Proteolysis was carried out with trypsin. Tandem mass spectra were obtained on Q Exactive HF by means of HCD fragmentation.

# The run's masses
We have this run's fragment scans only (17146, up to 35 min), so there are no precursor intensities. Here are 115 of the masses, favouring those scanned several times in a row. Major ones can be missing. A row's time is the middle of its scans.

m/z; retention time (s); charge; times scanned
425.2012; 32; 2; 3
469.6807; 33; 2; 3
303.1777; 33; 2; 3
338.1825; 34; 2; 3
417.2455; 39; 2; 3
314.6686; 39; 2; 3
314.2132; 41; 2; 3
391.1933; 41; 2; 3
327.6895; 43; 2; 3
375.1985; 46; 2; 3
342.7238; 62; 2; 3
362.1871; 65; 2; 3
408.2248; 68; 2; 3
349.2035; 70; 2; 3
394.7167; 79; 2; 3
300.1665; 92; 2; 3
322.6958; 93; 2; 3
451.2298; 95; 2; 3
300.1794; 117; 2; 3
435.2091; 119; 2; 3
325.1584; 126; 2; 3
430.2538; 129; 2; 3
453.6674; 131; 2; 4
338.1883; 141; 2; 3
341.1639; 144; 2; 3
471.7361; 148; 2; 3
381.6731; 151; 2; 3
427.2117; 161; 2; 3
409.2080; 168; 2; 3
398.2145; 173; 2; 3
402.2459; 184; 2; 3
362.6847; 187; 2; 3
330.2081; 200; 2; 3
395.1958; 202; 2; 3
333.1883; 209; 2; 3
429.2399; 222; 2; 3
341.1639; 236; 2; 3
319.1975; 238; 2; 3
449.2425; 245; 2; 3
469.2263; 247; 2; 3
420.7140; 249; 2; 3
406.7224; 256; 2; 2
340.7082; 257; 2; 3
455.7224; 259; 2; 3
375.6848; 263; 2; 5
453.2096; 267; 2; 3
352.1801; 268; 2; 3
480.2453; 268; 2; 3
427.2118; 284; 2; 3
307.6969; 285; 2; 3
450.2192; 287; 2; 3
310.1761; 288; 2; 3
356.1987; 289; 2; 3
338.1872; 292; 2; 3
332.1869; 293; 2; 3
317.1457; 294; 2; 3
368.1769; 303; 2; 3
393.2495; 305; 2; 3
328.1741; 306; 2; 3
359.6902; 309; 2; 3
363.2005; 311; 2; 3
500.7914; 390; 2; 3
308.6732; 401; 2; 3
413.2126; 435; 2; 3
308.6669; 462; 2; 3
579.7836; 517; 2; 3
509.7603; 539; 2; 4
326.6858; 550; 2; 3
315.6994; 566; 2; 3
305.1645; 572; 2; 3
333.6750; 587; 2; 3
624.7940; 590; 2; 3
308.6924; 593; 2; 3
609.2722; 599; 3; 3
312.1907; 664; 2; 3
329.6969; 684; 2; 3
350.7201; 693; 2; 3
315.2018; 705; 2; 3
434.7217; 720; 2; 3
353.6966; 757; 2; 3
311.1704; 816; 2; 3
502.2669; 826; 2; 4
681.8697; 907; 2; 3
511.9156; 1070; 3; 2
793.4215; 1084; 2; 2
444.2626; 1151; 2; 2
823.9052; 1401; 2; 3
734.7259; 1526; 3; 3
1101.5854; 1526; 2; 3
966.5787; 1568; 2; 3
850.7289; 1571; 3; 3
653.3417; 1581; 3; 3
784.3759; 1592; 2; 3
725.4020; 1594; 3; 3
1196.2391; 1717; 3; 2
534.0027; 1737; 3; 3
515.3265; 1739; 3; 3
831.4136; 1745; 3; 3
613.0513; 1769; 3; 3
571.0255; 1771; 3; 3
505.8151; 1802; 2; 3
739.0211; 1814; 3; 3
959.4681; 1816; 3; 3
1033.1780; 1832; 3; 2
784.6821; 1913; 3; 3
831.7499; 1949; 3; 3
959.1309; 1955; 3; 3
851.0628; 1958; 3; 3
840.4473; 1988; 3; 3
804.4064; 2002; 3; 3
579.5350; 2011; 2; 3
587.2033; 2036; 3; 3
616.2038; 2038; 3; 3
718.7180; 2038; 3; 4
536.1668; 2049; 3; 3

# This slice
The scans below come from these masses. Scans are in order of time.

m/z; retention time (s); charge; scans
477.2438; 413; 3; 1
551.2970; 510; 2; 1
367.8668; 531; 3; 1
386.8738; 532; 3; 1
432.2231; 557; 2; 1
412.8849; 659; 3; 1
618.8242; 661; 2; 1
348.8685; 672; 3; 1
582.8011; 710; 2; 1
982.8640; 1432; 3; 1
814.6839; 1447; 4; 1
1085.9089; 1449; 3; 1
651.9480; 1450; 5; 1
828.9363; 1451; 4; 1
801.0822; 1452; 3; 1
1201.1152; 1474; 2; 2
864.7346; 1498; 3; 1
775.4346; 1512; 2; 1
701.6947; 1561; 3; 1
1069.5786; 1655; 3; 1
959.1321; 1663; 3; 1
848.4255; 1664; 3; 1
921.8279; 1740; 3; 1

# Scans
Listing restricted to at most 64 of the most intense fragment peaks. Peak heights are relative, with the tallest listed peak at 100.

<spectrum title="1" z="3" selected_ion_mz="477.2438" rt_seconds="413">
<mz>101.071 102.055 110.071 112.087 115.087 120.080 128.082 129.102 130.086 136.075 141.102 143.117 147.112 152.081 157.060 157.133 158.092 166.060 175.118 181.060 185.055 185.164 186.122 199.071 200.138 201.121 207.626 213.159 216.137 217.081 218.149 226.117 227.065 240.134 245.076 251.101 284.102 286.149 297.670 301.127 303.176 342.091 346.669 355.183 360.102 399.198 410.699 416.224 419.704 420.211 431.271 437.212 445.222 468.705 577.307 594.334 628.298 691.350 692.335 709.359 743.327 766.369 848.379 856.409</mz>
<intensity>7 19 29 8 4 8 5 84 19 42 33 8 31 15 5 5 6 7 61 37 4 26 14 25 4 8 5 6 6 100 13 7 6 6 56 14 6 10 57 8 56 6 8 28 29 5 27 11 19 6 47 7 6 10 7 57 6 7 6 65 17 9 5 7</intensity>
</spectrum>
Best candidate: unidentified

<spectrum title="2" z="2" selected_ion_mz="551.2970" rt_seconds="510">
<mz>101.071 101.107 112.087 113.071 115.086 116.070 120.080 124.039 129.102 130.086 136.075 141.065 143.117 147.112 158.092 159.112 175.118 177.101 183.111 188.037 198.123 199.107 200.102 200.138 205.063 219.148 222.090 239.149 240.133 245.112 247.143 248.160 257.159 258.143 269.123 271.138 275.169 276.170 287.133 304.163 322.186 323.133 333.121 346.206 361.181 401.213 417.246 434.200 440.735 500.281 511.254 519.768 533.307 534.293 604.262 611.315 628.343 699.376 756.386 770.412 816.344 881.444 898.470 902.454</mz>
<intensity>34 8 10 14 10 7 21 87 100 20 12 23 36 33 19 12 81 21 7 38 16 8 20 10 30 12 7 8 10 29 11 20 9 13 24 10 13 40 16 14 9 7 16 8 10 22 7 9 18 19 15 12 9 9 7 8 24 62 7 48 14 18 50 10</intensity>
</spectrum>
Best candidate: KADDALAAAQK
ID confidence: probable
Other contenders: nothing close
Identified fragments: 101.07 imm Q | 101.11 a1 | 129.10 y1-H2O | 130.09 y1-NH3 | 147.11 y1 | 183.11 b2-NH3 | 200.14 b2 | 257.16 y2-H2O | 258.14 y2-NH3 | 275.17 y2 | 346.21 y3 | 417.25 y4 | 756.39 b8 | 902.45 y9

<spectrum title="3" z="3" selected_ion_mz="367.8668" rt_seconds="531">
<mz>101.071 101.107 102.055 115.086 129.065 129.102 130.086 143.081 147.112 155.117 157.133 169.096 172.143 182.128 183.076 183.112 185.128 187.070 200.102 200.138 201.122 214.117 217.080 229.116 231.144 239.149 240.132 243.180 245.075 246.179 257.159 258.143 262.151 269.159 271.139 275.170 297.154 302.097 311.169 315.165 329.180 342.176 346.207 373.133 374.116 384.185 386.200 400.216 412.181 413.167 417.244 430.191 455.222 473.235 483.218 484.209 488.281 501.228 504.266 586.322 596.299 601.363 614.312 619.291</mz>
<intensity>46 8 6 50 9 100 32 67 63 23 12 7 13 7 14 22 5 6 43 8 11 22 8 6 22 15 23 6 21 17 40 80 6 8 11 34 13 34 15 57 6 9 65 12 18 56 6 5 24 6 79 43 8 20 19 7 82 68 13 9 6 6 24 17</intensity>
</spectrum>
The same neutral mass as scan 2, at another charge and at about the same time. The peaks in common include scan 2's b2, y1, y2, y3 and y4.
Best candidate: KADDALAAAQK
ID confidence: confident
Other contenders: nothing close
Identified fragments: 101.07 imm Q | 101.11 a1 | 115.09 int. AA-CO | 129.10 y1-H2O | 130.09 y1-NH3 | 143.08 int. AA | 147.11 y1 | 157.13 int. AL-CO | 172.14 a2 | 182.13 b2-H2O | 183.11 b2-NH3 | 185.13 int. AL | 187.07 int. AD | 200.10 int. AQ | 200.14 b2 | 214.12 int. AAA | 257.16 y2-H2O | 258.14 y2-NH3 | 271.14 int. AAQ | 275.17 y2 | 297.15 b3-H2O | 302.10 int. ADD | 315.17 b3 | 329.18 y3-NH3 | 342.18 int. AAAQ | 346.21 y3 | 373.13 int. ADDA | 400.22 y4-NH3 | 412.18 b4-H2O | 413.17 b4-NH3 | 417.24 y4 | 430.19 b4 | 473.24 a5 | 483.22 b5-H2O | 488.28 y5 | 501.23 b5 | 596.30 b6-H2O | 601.36 y6 | 614.31 b6

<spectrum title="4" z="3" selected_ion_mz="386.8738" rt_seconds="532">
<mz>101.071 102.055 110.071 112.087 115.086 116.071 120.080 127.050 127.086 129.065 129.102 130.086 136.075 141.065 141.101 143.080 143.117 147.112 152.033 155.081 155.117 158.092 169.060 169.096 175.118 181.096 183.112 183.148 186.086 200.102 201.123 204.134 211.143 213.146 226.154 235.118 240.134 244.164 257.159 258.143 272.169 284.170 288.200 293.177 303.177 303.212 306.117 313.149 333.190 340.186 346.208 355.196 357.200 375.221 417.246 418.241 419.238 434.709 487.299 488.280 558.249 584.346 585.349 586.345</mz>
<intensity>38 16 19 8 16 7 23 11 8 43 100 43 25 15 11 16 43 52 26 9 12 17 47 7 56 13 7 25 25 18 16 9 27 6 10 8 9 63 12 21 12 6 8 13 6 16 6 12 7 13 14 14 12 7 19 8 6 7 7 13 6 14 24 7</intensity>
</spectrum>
Best candidate: [+57.0215]-KADDALAAAQK
ID confidence: possible
Other contenders: K[+57.0215]ADDALAAAQK (unlikely); KADD[+57.0215]ALAAAQK (unlikely); KAD[+57.0215]DALAAAQK (unlikely)
Identified fragments for the first candidate: 101.07 imm Q | 120.08 b2-H2O(2+) | 129.10 y1-H2O | 130.09 y1-NH3 | 147.11 y1 | 240.13 b2-NH3 | 257.16 b2 | 258.14 y2-NH3 | 346.21 y3 | 417.25 y4 | 488.28 y5 | 558.25 b5

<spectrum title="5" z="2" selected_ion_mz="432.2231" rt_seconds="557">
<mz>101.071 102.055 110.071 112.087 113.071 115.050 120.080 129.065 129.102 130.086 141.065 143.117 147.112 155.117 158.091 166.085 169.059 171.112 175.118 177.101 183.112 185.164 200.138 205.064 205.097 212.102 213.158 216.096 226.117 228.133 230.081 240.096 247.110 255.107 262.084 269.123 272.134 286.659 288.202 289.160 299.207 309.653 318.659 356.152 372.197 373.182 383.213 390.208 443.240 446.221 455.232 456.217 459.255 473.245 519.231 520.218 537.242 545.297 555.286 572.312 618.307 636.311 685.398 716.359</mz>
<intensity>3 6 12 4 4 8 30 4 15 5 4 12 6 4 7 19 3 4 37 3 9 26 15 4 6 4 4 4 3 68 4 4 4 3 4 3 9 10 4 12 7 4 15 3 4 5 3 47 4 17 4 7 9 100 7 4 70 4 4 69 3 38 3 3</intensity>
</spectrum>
Best candidate: [+57.0215]-GLVM[+15.9949]NTR
ID confidence: possible
Other contenders: [+57.0215]-GLVNM[+15.9949]TR (unlikely)
Identified fragments for the first candidate: 112.09 imm R-NH3 | 115.05 b1 | 158.09 y1-NH3 | 175.12 y1 | 185.16 int. LV-CO | 200.14 a2 | 213.16 int. LV | 216.10 int. NT | 228.13 b2 | 247.11 int. VM[+15.9949] | 262.08 int. M[+15.9949]N | 269.12 y4(2+) | 286.66 y5-CH4SO(2+) | 299.21 a3 | 309.65 y5-H2O(2+) | 318.66 y5(2+) | 372.20 y3-H2O | 373.18 y3-NH3 | 390.21 y3 | 473.25 y4-CH4SO | 519.23 y4-H2O | 520.22 y4-NH3 | 537.24 y4 | 572.31 y5-CH4SO | 636.31 y5 | 685.40 y6-CH4SO

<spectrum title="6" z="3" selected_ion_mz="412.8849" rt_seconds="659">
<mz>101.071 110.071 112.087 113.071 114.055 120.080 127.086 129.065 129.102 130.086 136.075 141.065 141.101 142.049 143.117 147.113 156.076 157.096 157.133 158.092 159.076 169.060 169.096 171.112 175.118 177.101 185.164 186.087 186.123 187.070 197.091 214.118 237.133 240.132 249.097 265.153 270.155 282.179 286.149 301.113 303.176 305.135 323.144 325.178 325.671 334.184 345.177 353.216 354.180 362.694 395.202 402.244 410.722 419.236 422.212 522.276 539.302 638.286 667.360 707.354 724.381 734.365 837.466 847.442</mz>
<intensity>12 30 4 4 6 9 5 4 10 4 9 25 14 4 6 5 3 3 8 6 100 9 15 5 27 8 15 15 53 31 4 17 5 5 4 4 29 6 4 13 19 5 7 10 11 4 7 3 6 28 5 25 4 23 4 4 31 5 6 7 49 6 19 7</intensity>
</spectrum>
Best candidate: DANVIGQHVQR
ID confidence: confident
Other contenders: nothing close
Identified fragments: 101.07 imm Q | 110.07 imm H | 112.09 imm R-NH3 | 143.12 int. IG-CO | 158.09 y1-NH3 | 159.08 a2 | 169.06 b2-H2O | 171.11 int. IG | 175.12 y1 | 186.09 int. AN | 186.12 int. NV-CO | 187.07 b2 | 214.12 int. NV | 237.13 int. HV | 270.16 y4(2+) | 286.15 y2-NH3 | 301.11 b3 | 303.18 y2 | 323.14 int. GQH | 325.67 y5-NH3(2+) | 334.18 y5(2+) | 354.18 y6-NH3(2+) | 362.69 y6(2+) | 402.24 y3 | 410.72 y7-NH3(2+) | 419.24 y7(2+) | 422.21 int. GQHV | 522.28 y4-NH3 | 539.30 y4 | 667.36 y5 | 707.35 y6-NH3 | 724.38 y6 | 837.47 y7

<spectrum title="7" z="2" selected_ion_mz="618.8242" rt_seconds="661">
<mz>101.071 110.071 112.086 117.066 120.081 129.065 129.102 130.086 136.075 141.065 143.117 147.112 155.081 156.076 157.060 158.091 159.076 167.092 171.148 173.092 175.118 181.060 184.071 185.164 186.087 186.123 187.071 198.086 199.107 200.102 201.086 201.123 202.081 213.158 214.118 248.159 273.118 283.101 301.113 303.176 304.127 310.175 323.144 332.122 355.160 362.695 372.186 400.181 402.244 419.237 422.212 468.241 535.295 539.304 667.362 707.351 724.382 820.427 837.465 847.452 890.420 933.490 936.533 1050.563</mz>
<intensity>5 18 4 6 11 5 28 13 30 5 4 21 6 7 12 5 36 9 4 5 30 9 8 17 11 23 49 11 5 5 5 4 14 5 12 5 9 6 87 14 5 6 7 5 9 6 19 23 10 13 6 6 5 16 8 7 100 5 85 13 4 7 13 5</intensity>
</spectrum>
The same neutral mass as scan 6, in a different charge state and at about the same time. Shared peaks include that scan's y2, y3, y4, y5, y6, y6(2+), y7 and y7(2+).
Best candidate: DANVIGQHVQR
ID confidence: confident
Other contenders: nothing close
Identified fragments: 101.07 imm Q | 110.07 imm H | 112.09 imm R-NH3 | 158.09 y1-NH3 | 159.08 a2 | 175.12 y1 | 185.16 int. VI-CO | 186.09 int. AN | 186.12 int. NV-CO | 187.07 b2 | 213.16 int. VI | 214.12 int. NV | 273.12 a3 | 283.10 b3-H2O | 301.11 b3 | 303.18 y2 | 323.14 int. GQH | 362.70 y6(2+) | 372.19 a4 | 400.18 b4 | 402.24 y3 | 419.24 y7(2+) | 422.21 int. GQHV | 539.30 y4 | 667.36 y5 | 707.35 y6-NH3 | 724.38 y6 | 837.47 y7 | 936.53 y8

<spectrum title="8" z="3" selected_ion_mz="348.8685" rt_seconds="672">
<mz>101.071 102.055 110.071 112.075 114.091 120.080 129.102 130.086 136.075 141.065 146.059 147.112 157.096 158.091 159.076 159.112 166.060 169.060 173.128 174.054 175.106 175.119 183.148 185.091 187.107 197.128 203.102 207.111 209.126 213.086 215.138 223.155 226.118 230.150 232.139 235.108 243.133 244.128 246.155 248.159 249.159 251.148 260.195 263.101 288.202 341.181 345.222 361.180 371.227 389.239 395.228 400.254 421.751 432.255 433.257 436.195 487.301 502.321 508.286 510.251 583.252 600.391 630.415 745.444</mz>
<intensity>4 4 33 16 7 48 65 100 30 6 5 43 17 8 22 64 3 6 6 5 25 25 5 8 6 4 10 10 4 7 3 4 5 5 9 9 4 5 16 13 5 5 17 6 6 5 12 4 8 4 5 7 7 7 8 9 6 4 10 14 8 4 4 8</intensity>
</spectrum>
Best candidate: TTPDKIEIK
ID confidence: confident
Other contenders: nothing close
Identified fragments: 102.06 imm E | 129.10 y1-H2O | 130.09 y1-NH3 | 147.11 y1 | 175.11 a2 | 185.09 b2-H2O | 203.10 b2 | 260.20 y2 | 341.18 int. PDK | 371.23 y3-H2O | 389.24 y3 | 421.75 y7(2+) | 502.32 y4 | 630.42 y5 | 745.44 y6

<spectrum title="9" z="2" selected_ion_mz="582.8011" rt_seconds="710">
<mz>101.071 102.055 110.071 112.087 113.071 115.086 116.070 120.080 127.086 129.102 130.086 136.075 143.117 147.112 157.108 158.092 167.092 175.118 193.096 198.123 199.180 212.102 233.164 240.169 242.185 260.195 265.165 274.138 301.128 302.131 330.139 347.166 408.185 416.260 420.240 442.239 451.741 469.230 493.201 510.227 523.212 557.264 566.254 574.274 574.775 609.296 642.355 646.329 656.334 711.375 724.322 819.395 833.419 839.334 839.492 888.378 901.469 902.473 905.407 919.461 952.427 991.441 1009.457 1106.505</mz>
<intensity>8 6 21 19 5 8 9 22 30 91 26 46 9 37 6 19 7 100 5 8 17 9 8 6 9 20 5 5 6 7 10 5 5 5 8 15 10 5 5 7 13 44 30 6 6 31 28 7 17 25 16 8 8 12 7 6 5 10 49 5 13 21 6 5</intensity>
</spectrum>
Best candidate: RNFVEGSDIK
ID confidence: probable
Other contenders: nothing close
Identified fragments: 102.06 imm E | 112.09 imm R-NH3 | 120.08 imm F | 129.10 y1-H2O | 130.09 y1-NH3 | 147.11 y1 | 242.19 y2-H2O | 260.20 y2 | 646.33 b5 | 888.38 b8-NH3 | 905.41 b8

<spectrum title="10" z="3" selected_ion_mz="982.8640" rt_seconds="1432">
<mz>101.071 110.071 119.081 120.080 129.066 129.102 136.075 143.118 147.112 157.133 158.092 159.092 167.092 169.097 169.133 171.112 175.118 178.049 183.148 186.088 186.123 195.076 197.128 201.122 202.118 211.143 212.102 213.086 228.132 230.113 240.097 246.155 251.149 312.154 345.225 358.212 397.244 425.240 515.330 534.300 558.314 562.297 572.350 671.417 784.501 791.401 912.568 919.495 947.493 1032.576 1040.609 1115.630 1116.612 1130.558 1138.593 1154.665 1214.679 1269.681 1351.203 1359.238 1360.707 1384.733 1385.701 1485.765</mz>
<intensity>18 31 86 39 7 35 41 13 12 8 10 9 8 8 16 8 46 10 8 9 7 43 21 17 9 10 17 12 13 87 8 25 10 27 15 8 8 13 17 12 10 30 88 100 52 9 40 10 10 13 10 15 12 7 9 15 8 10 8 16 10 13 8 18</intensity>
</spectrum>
Best candidate: TQPVDIHPLFLTVTDDNQQIVGGLVAR
ID confidence: probable
Other contenders: nothing close
Identified fragments: 101.07 imm Q | 110.07 imm H | 120.08 imm F | 143.12 int. GL-CO | 158.09 y1-NH3 | 169.13 int. PV-CO | 171.11 int. GL | 175.12 y1 | 183.15 int. PL-CO | 197.13 int. PV | 201.12 int. TV | 202.12 a2 | 211.14 int. PL | 212.10 b2-H2O | 213.09 b2-NH3 | 228.13 int. GGL | 230.11 b2 | 246.16 y2 | 251.15 int. IH | 312.15 int. PVD | 345.23 y3 | 358.21 int. PLF | 425.24 int. PVDI | 515.33 y5 | 562.30 int. PVDIH | 572.35 y6 | 671.42 y7 | 784.50 y8 | 791.40 b7 | 912.57 y9 | 1040.61 y10 | 1138.59 b20(2+) | 1154.67 y11 | 1269.68 y12 | 1351.20 b25(2+) | 1359.24 y25(2+) | 1384.73 y13 | 1485.77 y14

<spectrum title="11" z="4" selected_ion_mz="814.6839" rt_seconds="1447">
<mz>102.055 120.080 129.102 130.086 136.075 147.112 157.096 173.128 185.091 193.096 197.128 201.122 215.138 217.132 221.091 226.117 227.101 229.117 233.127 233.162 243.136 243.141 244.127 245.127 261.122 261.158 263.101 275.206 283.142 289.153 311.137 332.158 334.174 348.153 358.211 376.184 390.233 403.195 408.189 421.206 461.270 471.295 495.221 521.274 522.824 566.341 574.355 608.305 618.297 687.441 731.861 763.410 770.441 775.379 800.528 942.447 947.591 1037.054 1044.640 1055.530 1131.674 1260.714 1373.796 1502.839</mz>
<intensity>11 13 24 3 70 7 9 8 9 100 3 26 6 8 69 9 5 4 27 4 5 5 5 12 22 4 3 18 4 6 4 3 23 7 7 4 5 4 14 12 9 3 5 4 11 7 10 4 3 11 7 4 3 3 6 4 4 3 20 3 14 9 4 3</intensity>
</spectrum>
Best candidate: GYLSPYFINKPETGSVELESPFILLADKK
ID confidence: confident
Other contenders: nothing close
Identified fragments: 102.06 imm E | 120.08 imm F | 129.10 y1-H2O | 130.09 y1-NH3 | 136.08 imm Y | 147.11 y1 | 157.10 int. SP-CO | 173.13 int. LS-CO | 185.09 int. SP | 193.10 a2 | 201.12 int. LS | 217.13 int. PF-CO | 221.09 b2 | 227.10 int. PE | 229.12 int. VE | 233.13 int. PY-CO | 233.16 int. FI-CO | 244.13 int. DK | 245.13 int. PF | 261.12 int. PY | 261.16 int. FI | 275.21 y2 | 283.14 int. YF-CO | 311.14 int. YF | 332.16 int. SPF | 334.17 b3 | 348.15 int. SPY | 358.21 int. PFI | 390.23 y3 | 403.20 b4-H2O | 408.19 int. PYF | 421.21 b4 | 461.27 y4 | 471.30 int. PFIL | 495.22 int. SPYF | 521.27 int. PYFI | 522.82 y9(2+) | 566.34 y10(2+) | 574.36 y5 | 687.44 y6 | 763.41 int. PYFINK | 775.38 b14-H2O(2+) | 947.59 y8 | 1037.05 y19(2+) | 1044.64 y9 | 1131.67 y10 | 1260.71 y11 | 1373.80 y12 | 1502.84 y13

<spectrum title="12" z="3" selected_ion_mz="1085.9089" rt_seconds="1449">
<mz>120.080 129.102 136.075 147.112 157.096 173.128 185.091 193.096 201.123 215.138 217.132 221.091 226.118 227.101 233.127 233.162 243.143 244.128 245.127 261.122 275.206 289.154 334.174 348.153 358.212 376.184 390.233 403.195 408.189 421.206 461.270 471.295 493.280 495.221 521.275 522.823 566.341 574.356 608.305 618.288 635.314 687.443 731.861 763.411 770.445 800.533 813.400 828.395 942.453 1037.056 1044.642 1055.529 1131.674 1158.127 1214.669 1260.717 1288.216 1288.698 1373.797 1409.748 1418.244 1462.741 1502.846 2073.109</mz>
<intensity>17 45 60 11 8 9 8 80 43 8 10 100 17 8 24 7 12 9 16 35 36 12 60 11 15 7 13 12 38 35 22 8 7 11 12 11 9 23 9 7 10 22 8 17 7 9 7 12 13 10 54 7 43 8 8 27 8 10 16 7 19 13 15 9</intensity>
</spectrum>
The same neutral mass as scan 11, at another charge and at about the same time. Shared peaks include scan 11's y9, y9(2+), y10, y10(2+), y11, y12, y13 and y19(2+).
Best candidate: GYLSPYFINKPETGSVELESPFILLADKK
ID confidence: confident
Other contenders: nothing close
Identified fragments: 120.08 imm F | 129.10 y1-H2O | 136.08 imm Y | 147.11 y1 | 157.10 int. SP-CO | 173.13 int. LS-CO | 185.09 int. SP | 193.10 a2 | 201.12 int. LS | 217.13 int. PF-CO | 221.09 b2 | 227.10 int. PE | 233.13 int. PY-CO | 243.14 int. NK | 244.13 int. DK | 245.13 int. PF | 261.12 int. PY | 275.21 y2 | 334.17 b3 | 348.15 int. SPY | 358.21 int. PFI | 390.23 y3 | 403.20 b4-H2O | 408.19 int. PYF | 421.21 b4 | 461.27 y4 | 471.30 int. PFIL | 495.22 int. SPYF | 521.28 int. PYFI | 522.82 y9(2+) | 566.34 y10(2+) | 574.36 y5 | 635.31 int. PYFIN | 687.44 y6 | 763.41 int. PYFINK | 800.53 y7 | 828.40 b7 | 1037.06 y19(2+) | 1044.64 y9 | 1055.53 b9 | 1131.67 y10 | 1158.13 y21(2+) | 1214.67 y22(2+) | 1260.72 y11 | 1288.22 y23(2+) | 1373.80 y12 | 1409.75 y25-NH3(2+) | 1418.24 y25(2+) | 1502.85 y13 | 2073.11 y19

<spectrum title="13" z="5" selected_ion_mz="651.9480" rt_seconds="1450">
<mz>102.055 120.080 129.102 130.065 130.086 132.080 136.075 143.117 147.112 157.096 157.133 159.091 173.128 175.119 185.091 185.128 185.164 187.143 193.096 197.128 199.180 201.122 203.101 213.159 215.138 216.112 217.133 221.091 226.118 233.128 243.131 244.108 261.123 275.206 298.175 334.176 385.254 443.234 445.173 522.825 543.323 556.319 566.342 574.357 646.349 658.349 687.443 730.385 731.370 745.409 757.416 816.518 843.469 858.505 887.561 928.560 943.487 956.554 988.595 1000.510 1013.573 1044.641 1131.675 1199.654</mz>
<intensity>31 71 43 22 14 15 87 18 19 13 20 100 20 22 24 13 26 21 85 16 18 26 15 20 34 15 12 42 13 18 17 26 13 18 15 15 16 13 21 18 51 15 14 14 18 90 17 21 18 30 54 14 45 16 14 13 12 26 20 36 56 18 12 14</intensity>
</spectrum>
The same neutral mass as scan 12, in a different charge state and at about the same time. Shared peaks include scan 12's y1, y2, y5, y6, y9, y9(2+), y10 and y10(2+).
Best candidate: GYLSPYFINKPETGSVELESPFILLADKK
ID confidence: probable
Other contenders: nothing close
Identified fragments: 102.06 imm E | 120.08 imm F | 129.10 y1-H2O | 130.09 y1-NH3 | 136.08 imm Y | 147.11 y1 | 193.10 a2 | 221.09 b2 | 275.21 y2 | 298.18 int. LSP | 334.18 b3 | 522.83 y9(2+) | 566.34 y10(2+) | 574.36 y5 | 687.44 y6 | 1044.64 y9 | 1131.68 y10

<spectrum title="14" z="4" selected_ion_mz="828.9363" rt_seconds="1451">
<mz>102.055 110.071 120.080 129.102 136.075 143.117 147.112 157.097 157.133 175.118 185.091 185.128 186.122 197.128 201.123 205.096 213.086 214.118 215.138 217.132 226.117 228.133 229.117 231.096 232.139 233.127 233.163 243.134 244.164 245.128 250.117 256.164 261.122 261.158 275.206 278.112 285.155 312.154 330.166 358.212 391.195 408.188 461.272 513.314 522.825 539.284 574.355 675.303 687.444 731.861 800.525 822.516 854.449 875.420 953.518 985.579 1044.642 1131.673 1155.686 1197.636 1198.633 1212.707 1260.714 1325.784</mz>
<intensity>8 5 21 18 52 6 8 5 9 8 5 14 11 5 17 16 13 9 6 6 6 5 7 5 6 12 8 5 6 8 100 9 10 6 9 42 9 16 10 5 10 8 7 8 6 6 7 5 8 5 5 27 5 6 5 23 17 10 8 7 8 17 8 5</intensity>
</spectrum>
Best candidate: [+57.0215]-GYLSPYFINKPETGSVELESPFILLADKK
ID confidence: unlikely
Other contenders: nothing close
Identified fragments: 102.06 imm E | 120.08 imm F | 129.10 y1-H2O | 136.08 imm Y | 147.11 y1 | 157.10 int. SP-CO | 157.13 int. LA-CO | 185.09 int. SP | 185.13 int. LA | 201.12 int. LS | 213.09 int. ET-H2O | 215.14 int. EL-CO | 217.13 int. PF-CO | 228.13 int. IN | 229.12 int. VE | 231.10 int. ET | 233.13 int. PY-CO | 233.16 int. FI-CO | 243.13 int. EL | 245.13 int. PF | 250.12 a2 | 261.12 int. PY | 261.16 int. FI | 275.21 y2 | 278.11 b2 | 312.15 int. LES-H2O | 330.17 int. LES | 358.21 int. PFI | 391.20 b3 | 408.19 int. PYF | 461.27 y4 | 522.83 y9(2+) | 574.36 y5 | 687.44 y6 | 800.53 y7 | 1044.64 y9 | 1131.67 y10 | 1260.71 y11

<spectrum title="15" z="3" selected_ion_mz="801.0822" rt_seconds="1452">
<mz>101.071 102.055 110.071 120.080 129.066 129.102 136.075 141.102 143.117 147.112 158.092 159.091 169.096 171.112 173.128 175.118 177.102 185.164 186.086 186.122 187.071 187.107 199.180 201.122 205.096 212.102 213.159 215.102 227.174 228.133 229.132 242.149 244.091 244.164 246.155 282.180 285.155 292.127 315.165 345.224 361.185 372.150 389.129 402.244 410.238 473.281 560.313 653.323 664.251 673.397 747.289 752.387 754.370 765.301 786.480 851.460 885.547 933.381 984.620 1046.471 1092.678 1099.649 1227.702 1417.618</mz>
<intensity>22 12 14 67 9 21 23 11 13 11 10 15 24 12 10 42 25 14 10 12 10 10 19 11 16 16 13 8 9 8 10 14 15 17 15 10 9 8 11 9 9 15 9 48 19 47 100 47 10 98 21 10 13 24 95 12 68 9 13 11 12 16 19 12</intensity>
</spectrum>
Best candidate: GFSGEDATPALQGADVVLISAGVAR
ID confidence: confident
Other contenders: nothing close
Identified fragments: 101.07 imm Q | 102.06 imm E | 120.08 imm F | 129.07 int. GA | 141.10 int. PA-CO | 143.12 int. VA-CO | 158.09 y1-NH3 | 169.10 int. PA | 171.11 int. VA | 173.13 int. IS-CO | 175.12 y1 | 177.10 a2 | 185.16 int. VL-CO | 186.09 int. QG | 187.07 int. GE | 187.11 int. DV-CO | 199.18 int. LI-CO | 201.12 int. IS | 205.10 b2 | 213.16 int. VL | 215.10 int. DV | 227.17 int. LI | 228.13 int. AGV | 229.13 y2-NH3 | 242.15 int. LQ | 244.09 int. GAD | 246.16 y2 | 282.18 int. PAL | 292.13 b3 | 315.17 int. SAGV | 345.22 y3 | 372.15 int. QGAD | 389.13 int. SGED | 402.24 y4 | 410.24 int. PALQ | 473.28 y5 | 560.31 y6 | 664.25 b7 | 673.40 y7 | 747.29 b8-H2O | 765.30 b8 | 786.48 y8 | 885.55 y9 | 984.62 y10 | 1046.47 b11 | 1099.65 y11 | 1227.70 y13 | 1417.62 b15

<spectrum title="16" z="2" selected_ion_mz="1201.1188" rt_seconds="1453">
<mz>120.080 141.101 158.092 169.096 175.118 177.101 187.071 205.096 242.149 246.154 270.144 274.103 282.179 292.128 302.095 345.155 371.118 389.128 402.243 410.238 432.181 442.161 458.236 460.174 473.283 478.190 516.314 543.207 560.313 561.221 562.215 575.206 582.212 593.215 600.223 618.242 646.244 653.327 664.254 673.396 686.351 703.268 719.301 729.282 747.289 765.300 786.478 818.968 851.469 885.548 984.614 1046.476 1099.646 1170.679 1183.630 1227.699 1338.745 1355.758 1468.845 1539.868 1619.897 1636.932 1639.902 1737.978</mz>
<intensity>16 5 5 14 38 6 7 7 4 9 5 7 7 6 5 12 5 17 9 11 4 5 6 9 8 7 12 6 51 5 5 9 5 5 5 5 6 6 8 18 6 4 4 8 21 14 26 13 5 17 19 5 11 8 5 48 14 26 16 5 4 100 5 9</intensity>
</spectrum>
Same neutral mass as scan 15, in a different charge state and at about the same time. The peaks in common include that scan's y5, y6, y7, y8, y9, y10, y11 and y13.
Best candidate: GFSGEDATPALQGADVVLISAGVAR
ID confidence: confident
Other contenders: nothing close
Identified fragments: 120.08 imm F | 141.10 int. PA-CO | 158.09 y1-NH3 | 169.10 int. PA | 175.12 y1 | 177.10 a2 | 187.07 int. GE | 205.10 b2 | 242.15 int. LQ | 246.15 y2 | 270.14 int. ATP | 274.10 int. SGE | 282.18 int. PAL | 292.13 b3 | 302.10 int. GED | 389.13 int. SGED | 402.24 y4 | 410.24 int. PALQ | 473.28 y5 | 478.19 b5 | 560.31 y6 | 575.21 b6-H2O | 593.22 b6 | 646.24 b7-H2O | 664.25 b7 | 673.40 y7 | 747.29 b8-H2O | 765.30 b8 | 786.48 y8 | 818.97 y17(2+) | 885.55 y9 | 984.61 y10 | 1046.48 b11 | 1099.65 y11 | 1170.68 y12 | 1227.70 y13 | 1355.76 y14 | 1468.85 y15 | 1539.87 y16 | 1619.90 y17-NH3 | 1636.93 y17 | 1737.98 y18

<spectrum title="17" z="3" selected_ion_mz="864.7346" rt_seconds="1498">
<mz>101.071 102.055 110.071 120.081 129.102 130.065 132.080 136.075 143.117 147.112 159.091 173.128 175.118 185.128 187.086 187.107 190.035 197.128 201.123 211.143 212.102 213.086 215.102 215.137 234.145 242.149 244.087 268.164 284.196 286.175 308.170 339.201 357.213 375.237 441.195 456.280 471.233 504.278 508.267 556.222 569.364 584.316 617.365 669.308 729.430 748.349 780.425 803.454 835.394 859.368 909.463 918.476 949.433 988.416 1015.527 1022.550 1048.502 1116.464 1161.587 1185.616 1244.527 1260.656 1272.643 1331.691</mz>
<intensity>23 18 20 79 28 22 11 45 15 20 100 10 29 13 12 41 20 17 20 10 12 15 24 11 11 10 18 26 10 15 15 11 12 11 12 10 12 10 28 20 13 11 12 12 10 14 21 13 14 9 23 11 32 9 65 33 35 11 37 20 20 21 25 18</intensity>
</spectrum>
Best candidate: AVHYLC[+57.0215]DEQAGWFPDLDDIISK
ID confidence: confident
Other contenders: nothing close
Identified fragments: 101.07 imm Q | 102.06 imm E | 110.07 imm H | 120.08 imm F | 129.10 y1-H2O | 136.08 imm Y | 143.12 a2 | 147.11 y1 | 159.09 imm W | 234.15 y2 | 308.17 b3 | 441.20 int. PDLD | 471.23 b4 | 508.27 y9(2+) | 556.22 int. PDLDD | 584.32 b5 | 669.31 int. PDLDDI | 803.45 y7 | 859.37 b7 | 918.48 y8 | 988.42 b8 | 1015.53 y9 | 1116.46 b9 | 1244.53 b11

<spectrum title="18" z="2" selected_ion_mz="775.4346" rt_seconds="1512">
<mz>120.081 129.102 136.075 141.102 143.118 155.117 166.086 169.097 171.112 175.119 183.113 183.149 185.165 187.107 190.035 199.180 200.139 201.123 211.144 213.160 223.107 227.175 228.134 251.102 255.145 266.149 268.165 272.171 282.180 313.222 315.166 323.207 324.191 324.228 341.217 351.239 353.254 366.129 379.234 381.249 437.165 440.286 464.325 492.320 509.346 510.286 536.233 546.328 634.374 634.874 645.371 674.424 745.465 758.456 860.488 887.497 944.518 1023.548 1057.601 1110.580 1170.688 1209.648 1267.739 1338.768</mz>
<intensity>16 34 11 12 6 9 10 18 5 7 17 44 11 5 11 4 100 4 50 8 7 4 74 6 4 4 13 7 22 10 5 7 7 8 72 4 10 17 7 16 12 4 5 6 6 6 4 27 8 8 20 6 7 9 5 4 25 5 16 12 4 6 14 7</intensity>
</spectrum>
Best candidate: NLLVSYDAKPLGLF
ID confidence: confident
Other contenders: nothing close
Identified fragments: 120.08 imm F | 136.08 imm Y | 143.12 int. LG-CO | 166.09 y1 | 169.10 int. VS-H2O | 171.11 int. LG | 183.15 int. PL-CO | 185.17 int. LV-CO | 187.11 int. VS | 199.18 int. LL-CO | 200.14 a2 | 211.14 int. PL | 213.16 int. LV | 223.11 int. SY-CO | 227.18 int. LL | 228.13 b2 | 251.10 int. SY | 268.17 int. PLG | 313.22 a3 | 315.17 int. DAK | 323.21 b3-H2O | 324.19 b3-NH3 | 341.22 b3 | 366.13 int. SYD | 381.25 int. PLGL | 437.17 int. SYDA | 440.29 b4 | 510.29 b5-NH3 | 546.33 y5 | 674.42 y6 | 745.47 y7 | 860.49 y8 | 1023.55 y9 | 1110.58 y10 | 1209.65 y11

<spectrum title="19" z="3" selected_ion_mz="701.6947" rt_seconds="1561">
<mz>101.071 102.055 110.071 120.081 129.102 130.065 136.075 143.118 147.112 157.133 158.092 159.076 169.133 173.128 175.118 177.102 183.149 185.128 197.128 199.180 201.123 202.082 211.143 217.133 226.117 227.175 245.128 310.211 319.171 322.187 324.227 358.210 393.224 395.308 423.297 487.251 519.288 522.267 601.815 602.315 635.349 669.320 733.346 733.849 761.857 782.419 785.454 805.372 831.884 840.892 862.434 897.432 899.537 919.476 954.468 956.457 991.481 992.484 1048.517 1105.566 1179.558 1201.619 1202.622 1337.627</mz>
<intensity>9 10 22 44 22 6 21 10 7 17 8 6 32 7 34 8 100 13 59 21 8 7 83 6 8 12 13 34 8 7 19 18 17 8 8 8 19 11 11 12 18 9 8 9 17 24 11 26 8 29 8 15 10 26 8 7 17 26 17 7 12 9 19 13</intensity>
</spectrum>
Best candidate: VPLIASGGAGTMEHFLEAFR
ID confidence: confident
Other contenders: nothing close
Identified fragments: 102.06 imm E | 110.07 imm H | 120.08 imm F | 157.13 int. IA-CO | 158.09 y1-NH3 | 159.08 int. AS | 169.13 a2 | 175.12 y1 | 183.15 int. PL-CO | 185.13 int. IA | 197.13 b2 | 199.18 int. LI-CO | 202.08 int. SGG | 211.14 int. PL | 227.18 int. LI | 310.21 b3 | 322.19 y2 | 324.23 int. PLI | 393.22 y3 | 423.30 b4 | 522.27 y4 | 635.35 y5 | 669.32 y11(2+) | 733.35 y13(2+) | 733.85 y13(2+) iso1 | 761.86 y14(2+) | 782.42 y6 | 805.37 y15(2+) | 831.88 y16-H2O(2+) | 840.89 y16(2+) | 897.43 y17(2+) | 919.48 y7 | 1048.52 y8 | 1179.56 y9 | 1337.63 y11

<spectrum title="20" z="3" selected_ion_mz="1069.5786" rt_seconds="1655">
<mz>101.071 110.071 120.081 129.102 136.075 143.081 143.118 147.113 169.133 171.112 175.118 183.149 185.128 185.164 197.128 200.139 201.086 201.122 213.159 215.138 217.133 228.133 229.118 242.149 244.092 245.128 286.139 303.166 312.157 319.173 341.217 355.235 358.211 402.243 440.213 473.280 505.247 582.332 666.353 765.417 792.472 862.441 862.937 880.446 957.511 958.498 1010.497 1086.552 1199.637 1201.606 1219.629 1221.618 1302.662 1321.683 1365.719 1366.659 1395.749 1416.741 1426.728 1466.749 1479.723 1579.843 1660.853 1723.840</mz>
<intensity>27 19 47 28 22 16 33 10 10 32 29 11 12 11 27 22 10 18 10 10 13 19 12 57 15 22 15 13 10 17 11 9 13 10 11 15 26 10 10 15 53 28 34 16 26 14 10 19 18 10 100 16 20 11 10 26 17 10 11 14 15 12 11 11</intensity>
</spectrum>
Best candidate: AAVLSEVETLIGEDTVLASNTSTIPINHLAK
ID confidence: possible
Other contenders: nothing close
Identified fragments: 110.07 imm H | 129.10 y1-H2O | 143.08 b2 | 147.11 y1 | 200.14 y2-H2O | 201.12 y2-NH3 | 242.15 b3 | 355.24 b4 | 582.33 y5 | 792.47 y7 | 1395.75 y13 | 1426.73 y27(2+)

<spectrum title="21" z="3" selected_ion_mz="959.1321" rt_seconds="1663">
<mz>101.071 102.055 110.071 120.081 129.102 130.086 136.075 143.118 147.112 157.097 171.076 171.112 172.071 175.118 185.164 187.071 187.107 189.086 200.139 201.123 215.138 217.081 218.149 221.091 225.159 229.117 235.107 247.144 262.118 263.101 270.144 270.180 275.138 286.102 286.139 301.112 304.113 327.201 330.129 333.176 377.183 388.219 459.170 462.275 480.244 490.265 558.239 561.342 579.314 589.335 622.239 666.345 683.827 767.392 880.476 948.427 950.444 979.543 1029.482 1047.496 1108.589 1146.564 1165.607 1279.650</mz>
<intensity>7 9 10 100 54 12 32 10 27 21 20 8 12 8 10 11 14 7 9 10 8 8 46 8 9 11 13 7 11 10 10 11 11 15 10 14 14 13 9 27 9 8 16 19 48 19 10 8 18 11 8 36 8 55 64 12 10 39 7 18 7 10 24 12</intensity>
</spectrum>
Best candidate: GVLGYVEDDVVSTDFNGEVLTSVFDAK
ID confidence: confident
Other contenders: nothing close
Identified fragments: 102.06 imm E | 120.08 imm F | 129.10 a2 | 130.09 y1-NH3 | 136.08 imm Y | 143.12 int. LG-CO | 147.11 y1 | 157.10 b2 | 171.08 int. ST-H2O | 171.11 int. LG | 172.07 int. NG | 187.07 int. GE | 187.11 int. VS | 189.09 int. ST | 200.14 y2-H2O | 201.12 y2-NH3 | 215.14 int. LT | 217.08 int. TD | 218.15 y2 | 221.09 int. GY | 229.12 int. VE | 235.11 int. DF-CO | 247.14 int. VF | 262.12 int. FN | 263.10 int. DF | 270.18 b3 | 286.10 int. STD-H2O | 286.14 int. GEV | 301.11 int. NGE | 304.11 int. STD | 327.20 b4 | 330.13 int. DDV | 333.18 y3 | 459.17 int. VEDD | 480.24 y4 | 490.27 b5 | 561.34 a6 | 579.31 y5 | 589.34 b6 | 666.35 y6 | 767.39 y7 | 880.48 y8 | 948.43 b9 | 979.54 y9 | 1029.48 b10-H2O | 1047.50 b10 | 1108.59 y10 | 1146.56 b11 | 1165.61 y11 | 1279.65 y12

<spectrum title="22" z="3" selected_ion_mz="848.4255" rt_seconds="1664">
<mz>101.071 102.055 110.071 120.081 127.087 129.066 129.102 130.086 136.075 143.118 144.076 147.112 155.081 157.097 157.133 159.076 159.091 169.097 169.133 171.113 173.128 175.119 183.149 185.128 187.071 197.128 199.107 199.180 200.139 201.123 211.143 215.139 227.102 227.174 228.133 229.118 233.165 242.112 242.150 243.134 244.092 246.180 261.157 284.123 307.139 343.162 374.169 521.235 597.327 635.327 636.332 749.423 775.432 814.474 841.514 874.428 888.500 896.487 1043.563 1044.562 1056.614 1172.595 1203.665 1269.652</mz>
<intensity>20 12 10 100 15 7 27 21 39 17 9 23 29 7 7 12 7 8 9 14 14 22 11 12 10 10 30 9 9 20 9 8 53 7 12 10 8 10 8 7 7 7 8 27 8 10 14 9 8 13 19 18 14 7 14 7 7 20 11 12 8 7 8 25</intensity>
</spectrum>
Best candidate: TTGIGDTVFVGPEPEFFIFDQVK
ID confidence: probable
Other contenders: nothing close
Identified fragments: 101.07 imm Q | 102.06 imm E | 120.08 imm F | 129.10 y1-H2O | 130.09 y1-NH3 | 147.11 y1 | 228.13 int. GIG | 242.11 b3-H2O | 246.18 y2 | 284.12 int. GPE | 343.16 int. DQV | 374.17 int. PEF | 521.24 int. PEFF | 635.33 y10(2+) | 636.33 y5 | 749.42 y6 | 874.43 b9-H2O | 896.49 y7 | 1043.56 y8 | 1044.56 y8 iso1 | 1172.60 y9 | 1269.65 y10

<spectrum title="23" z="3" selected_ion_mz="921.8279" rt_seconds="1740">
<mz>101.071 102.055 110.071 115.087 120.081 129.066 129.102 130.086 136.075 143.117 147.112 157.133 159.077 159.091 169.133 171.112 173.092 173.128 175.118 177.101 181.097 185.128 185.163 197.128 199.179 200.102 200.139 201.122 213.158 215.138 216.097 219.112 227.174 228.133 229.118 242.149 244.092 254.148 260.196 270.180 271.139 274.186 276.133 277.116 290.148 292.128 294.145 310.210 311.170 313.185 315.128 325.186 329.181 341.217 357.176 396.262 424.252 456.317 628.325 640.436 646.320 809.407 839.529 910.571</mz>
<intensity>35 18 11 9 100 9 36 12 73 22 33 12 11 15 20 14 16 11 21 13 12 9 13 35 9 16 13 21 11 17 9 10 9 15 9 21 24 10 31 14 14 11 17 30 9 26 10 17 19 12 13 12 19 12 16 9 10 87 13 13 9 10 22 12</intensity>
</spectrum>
Best candidate: AGLTMADIDFIELNEAFAAQALPVLK with an M+2 precursor
ID confidence: probable
Other contenders: nothing close
Identified fragments: 101.07 a2 | 102.06 imm E | 120.08 imm F | 129.07 b2 | 129.10 y1-H2O | 130.09 y1-NH3 | 147.11 y1 | 242.15 b3 | 260.20 y2 | 271.14 int. AAQ | 290.15 int. AFA | 310.21 int. LPV | 313.19 int. QAL | 315.13 int. NEA | 325.19 b4-H2O | 357.18 int. ELN | 456.32 y4 | 640.44 y6 | 839.53 y8 | 910.57 y9

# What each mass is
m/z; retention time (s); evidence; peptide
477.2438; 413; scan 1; not assigned
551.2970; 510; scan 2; KADDALAAAQK
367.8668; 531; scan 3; KADDALAAAQK
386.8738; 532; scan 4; [+57.0215]-KADDALAAAQK (only a guess)
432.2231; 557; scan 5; [+57.0215]-GLVM[+15.9949]NTR (only a guess)
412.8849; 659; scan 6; DANVIGQHVQR
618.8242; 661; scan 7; DANVIGQHVQR
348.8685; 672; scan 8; TTPDKIEIK
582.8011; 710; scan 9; RNFVEGSDIK
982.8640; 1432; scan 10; TQPVDIHPLFLTVTDDNQQIVGGLVAR
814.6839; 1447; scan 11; GYLSPYFINKPETGSVELESPFILLADKK
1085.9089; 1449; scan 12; GYLSPYFINKPETGSVELESPFILLADKK
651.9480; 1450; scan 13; GYLSPYFINKPETGSVELESPFILLADKK
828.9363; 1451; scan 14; [+57.0215]-GYLSPYFINKPETGSVELESPFILLADKK (only a guess)
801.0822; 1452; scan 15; GFSGEDATPALQGADVVLISAGVAR
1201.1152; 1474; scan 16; GFSGEDATPALQGADVVLISAGVAR
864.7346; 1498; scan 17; AVHYLC[+57.0215]DEQAGWFPDLDDIISK
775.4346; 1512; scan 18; NLLVSYDAKPLGLF
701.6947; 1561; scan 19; VPLIASGGAGTMEHFLEAFR
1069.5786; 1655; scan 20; AAVLSEVETLIGEDTVLASNTSTIPINHLAK (uncertain)
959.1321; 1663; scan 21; GVLGYVEDDVVSTDFNGEVLTSVFDAK
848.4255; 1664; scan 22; TTGIGDTVFVGPEPEFFIFDQVK
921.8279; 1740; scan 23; AGLTMADIDFIELNEAFAAQALPVLK with an M+2 precursor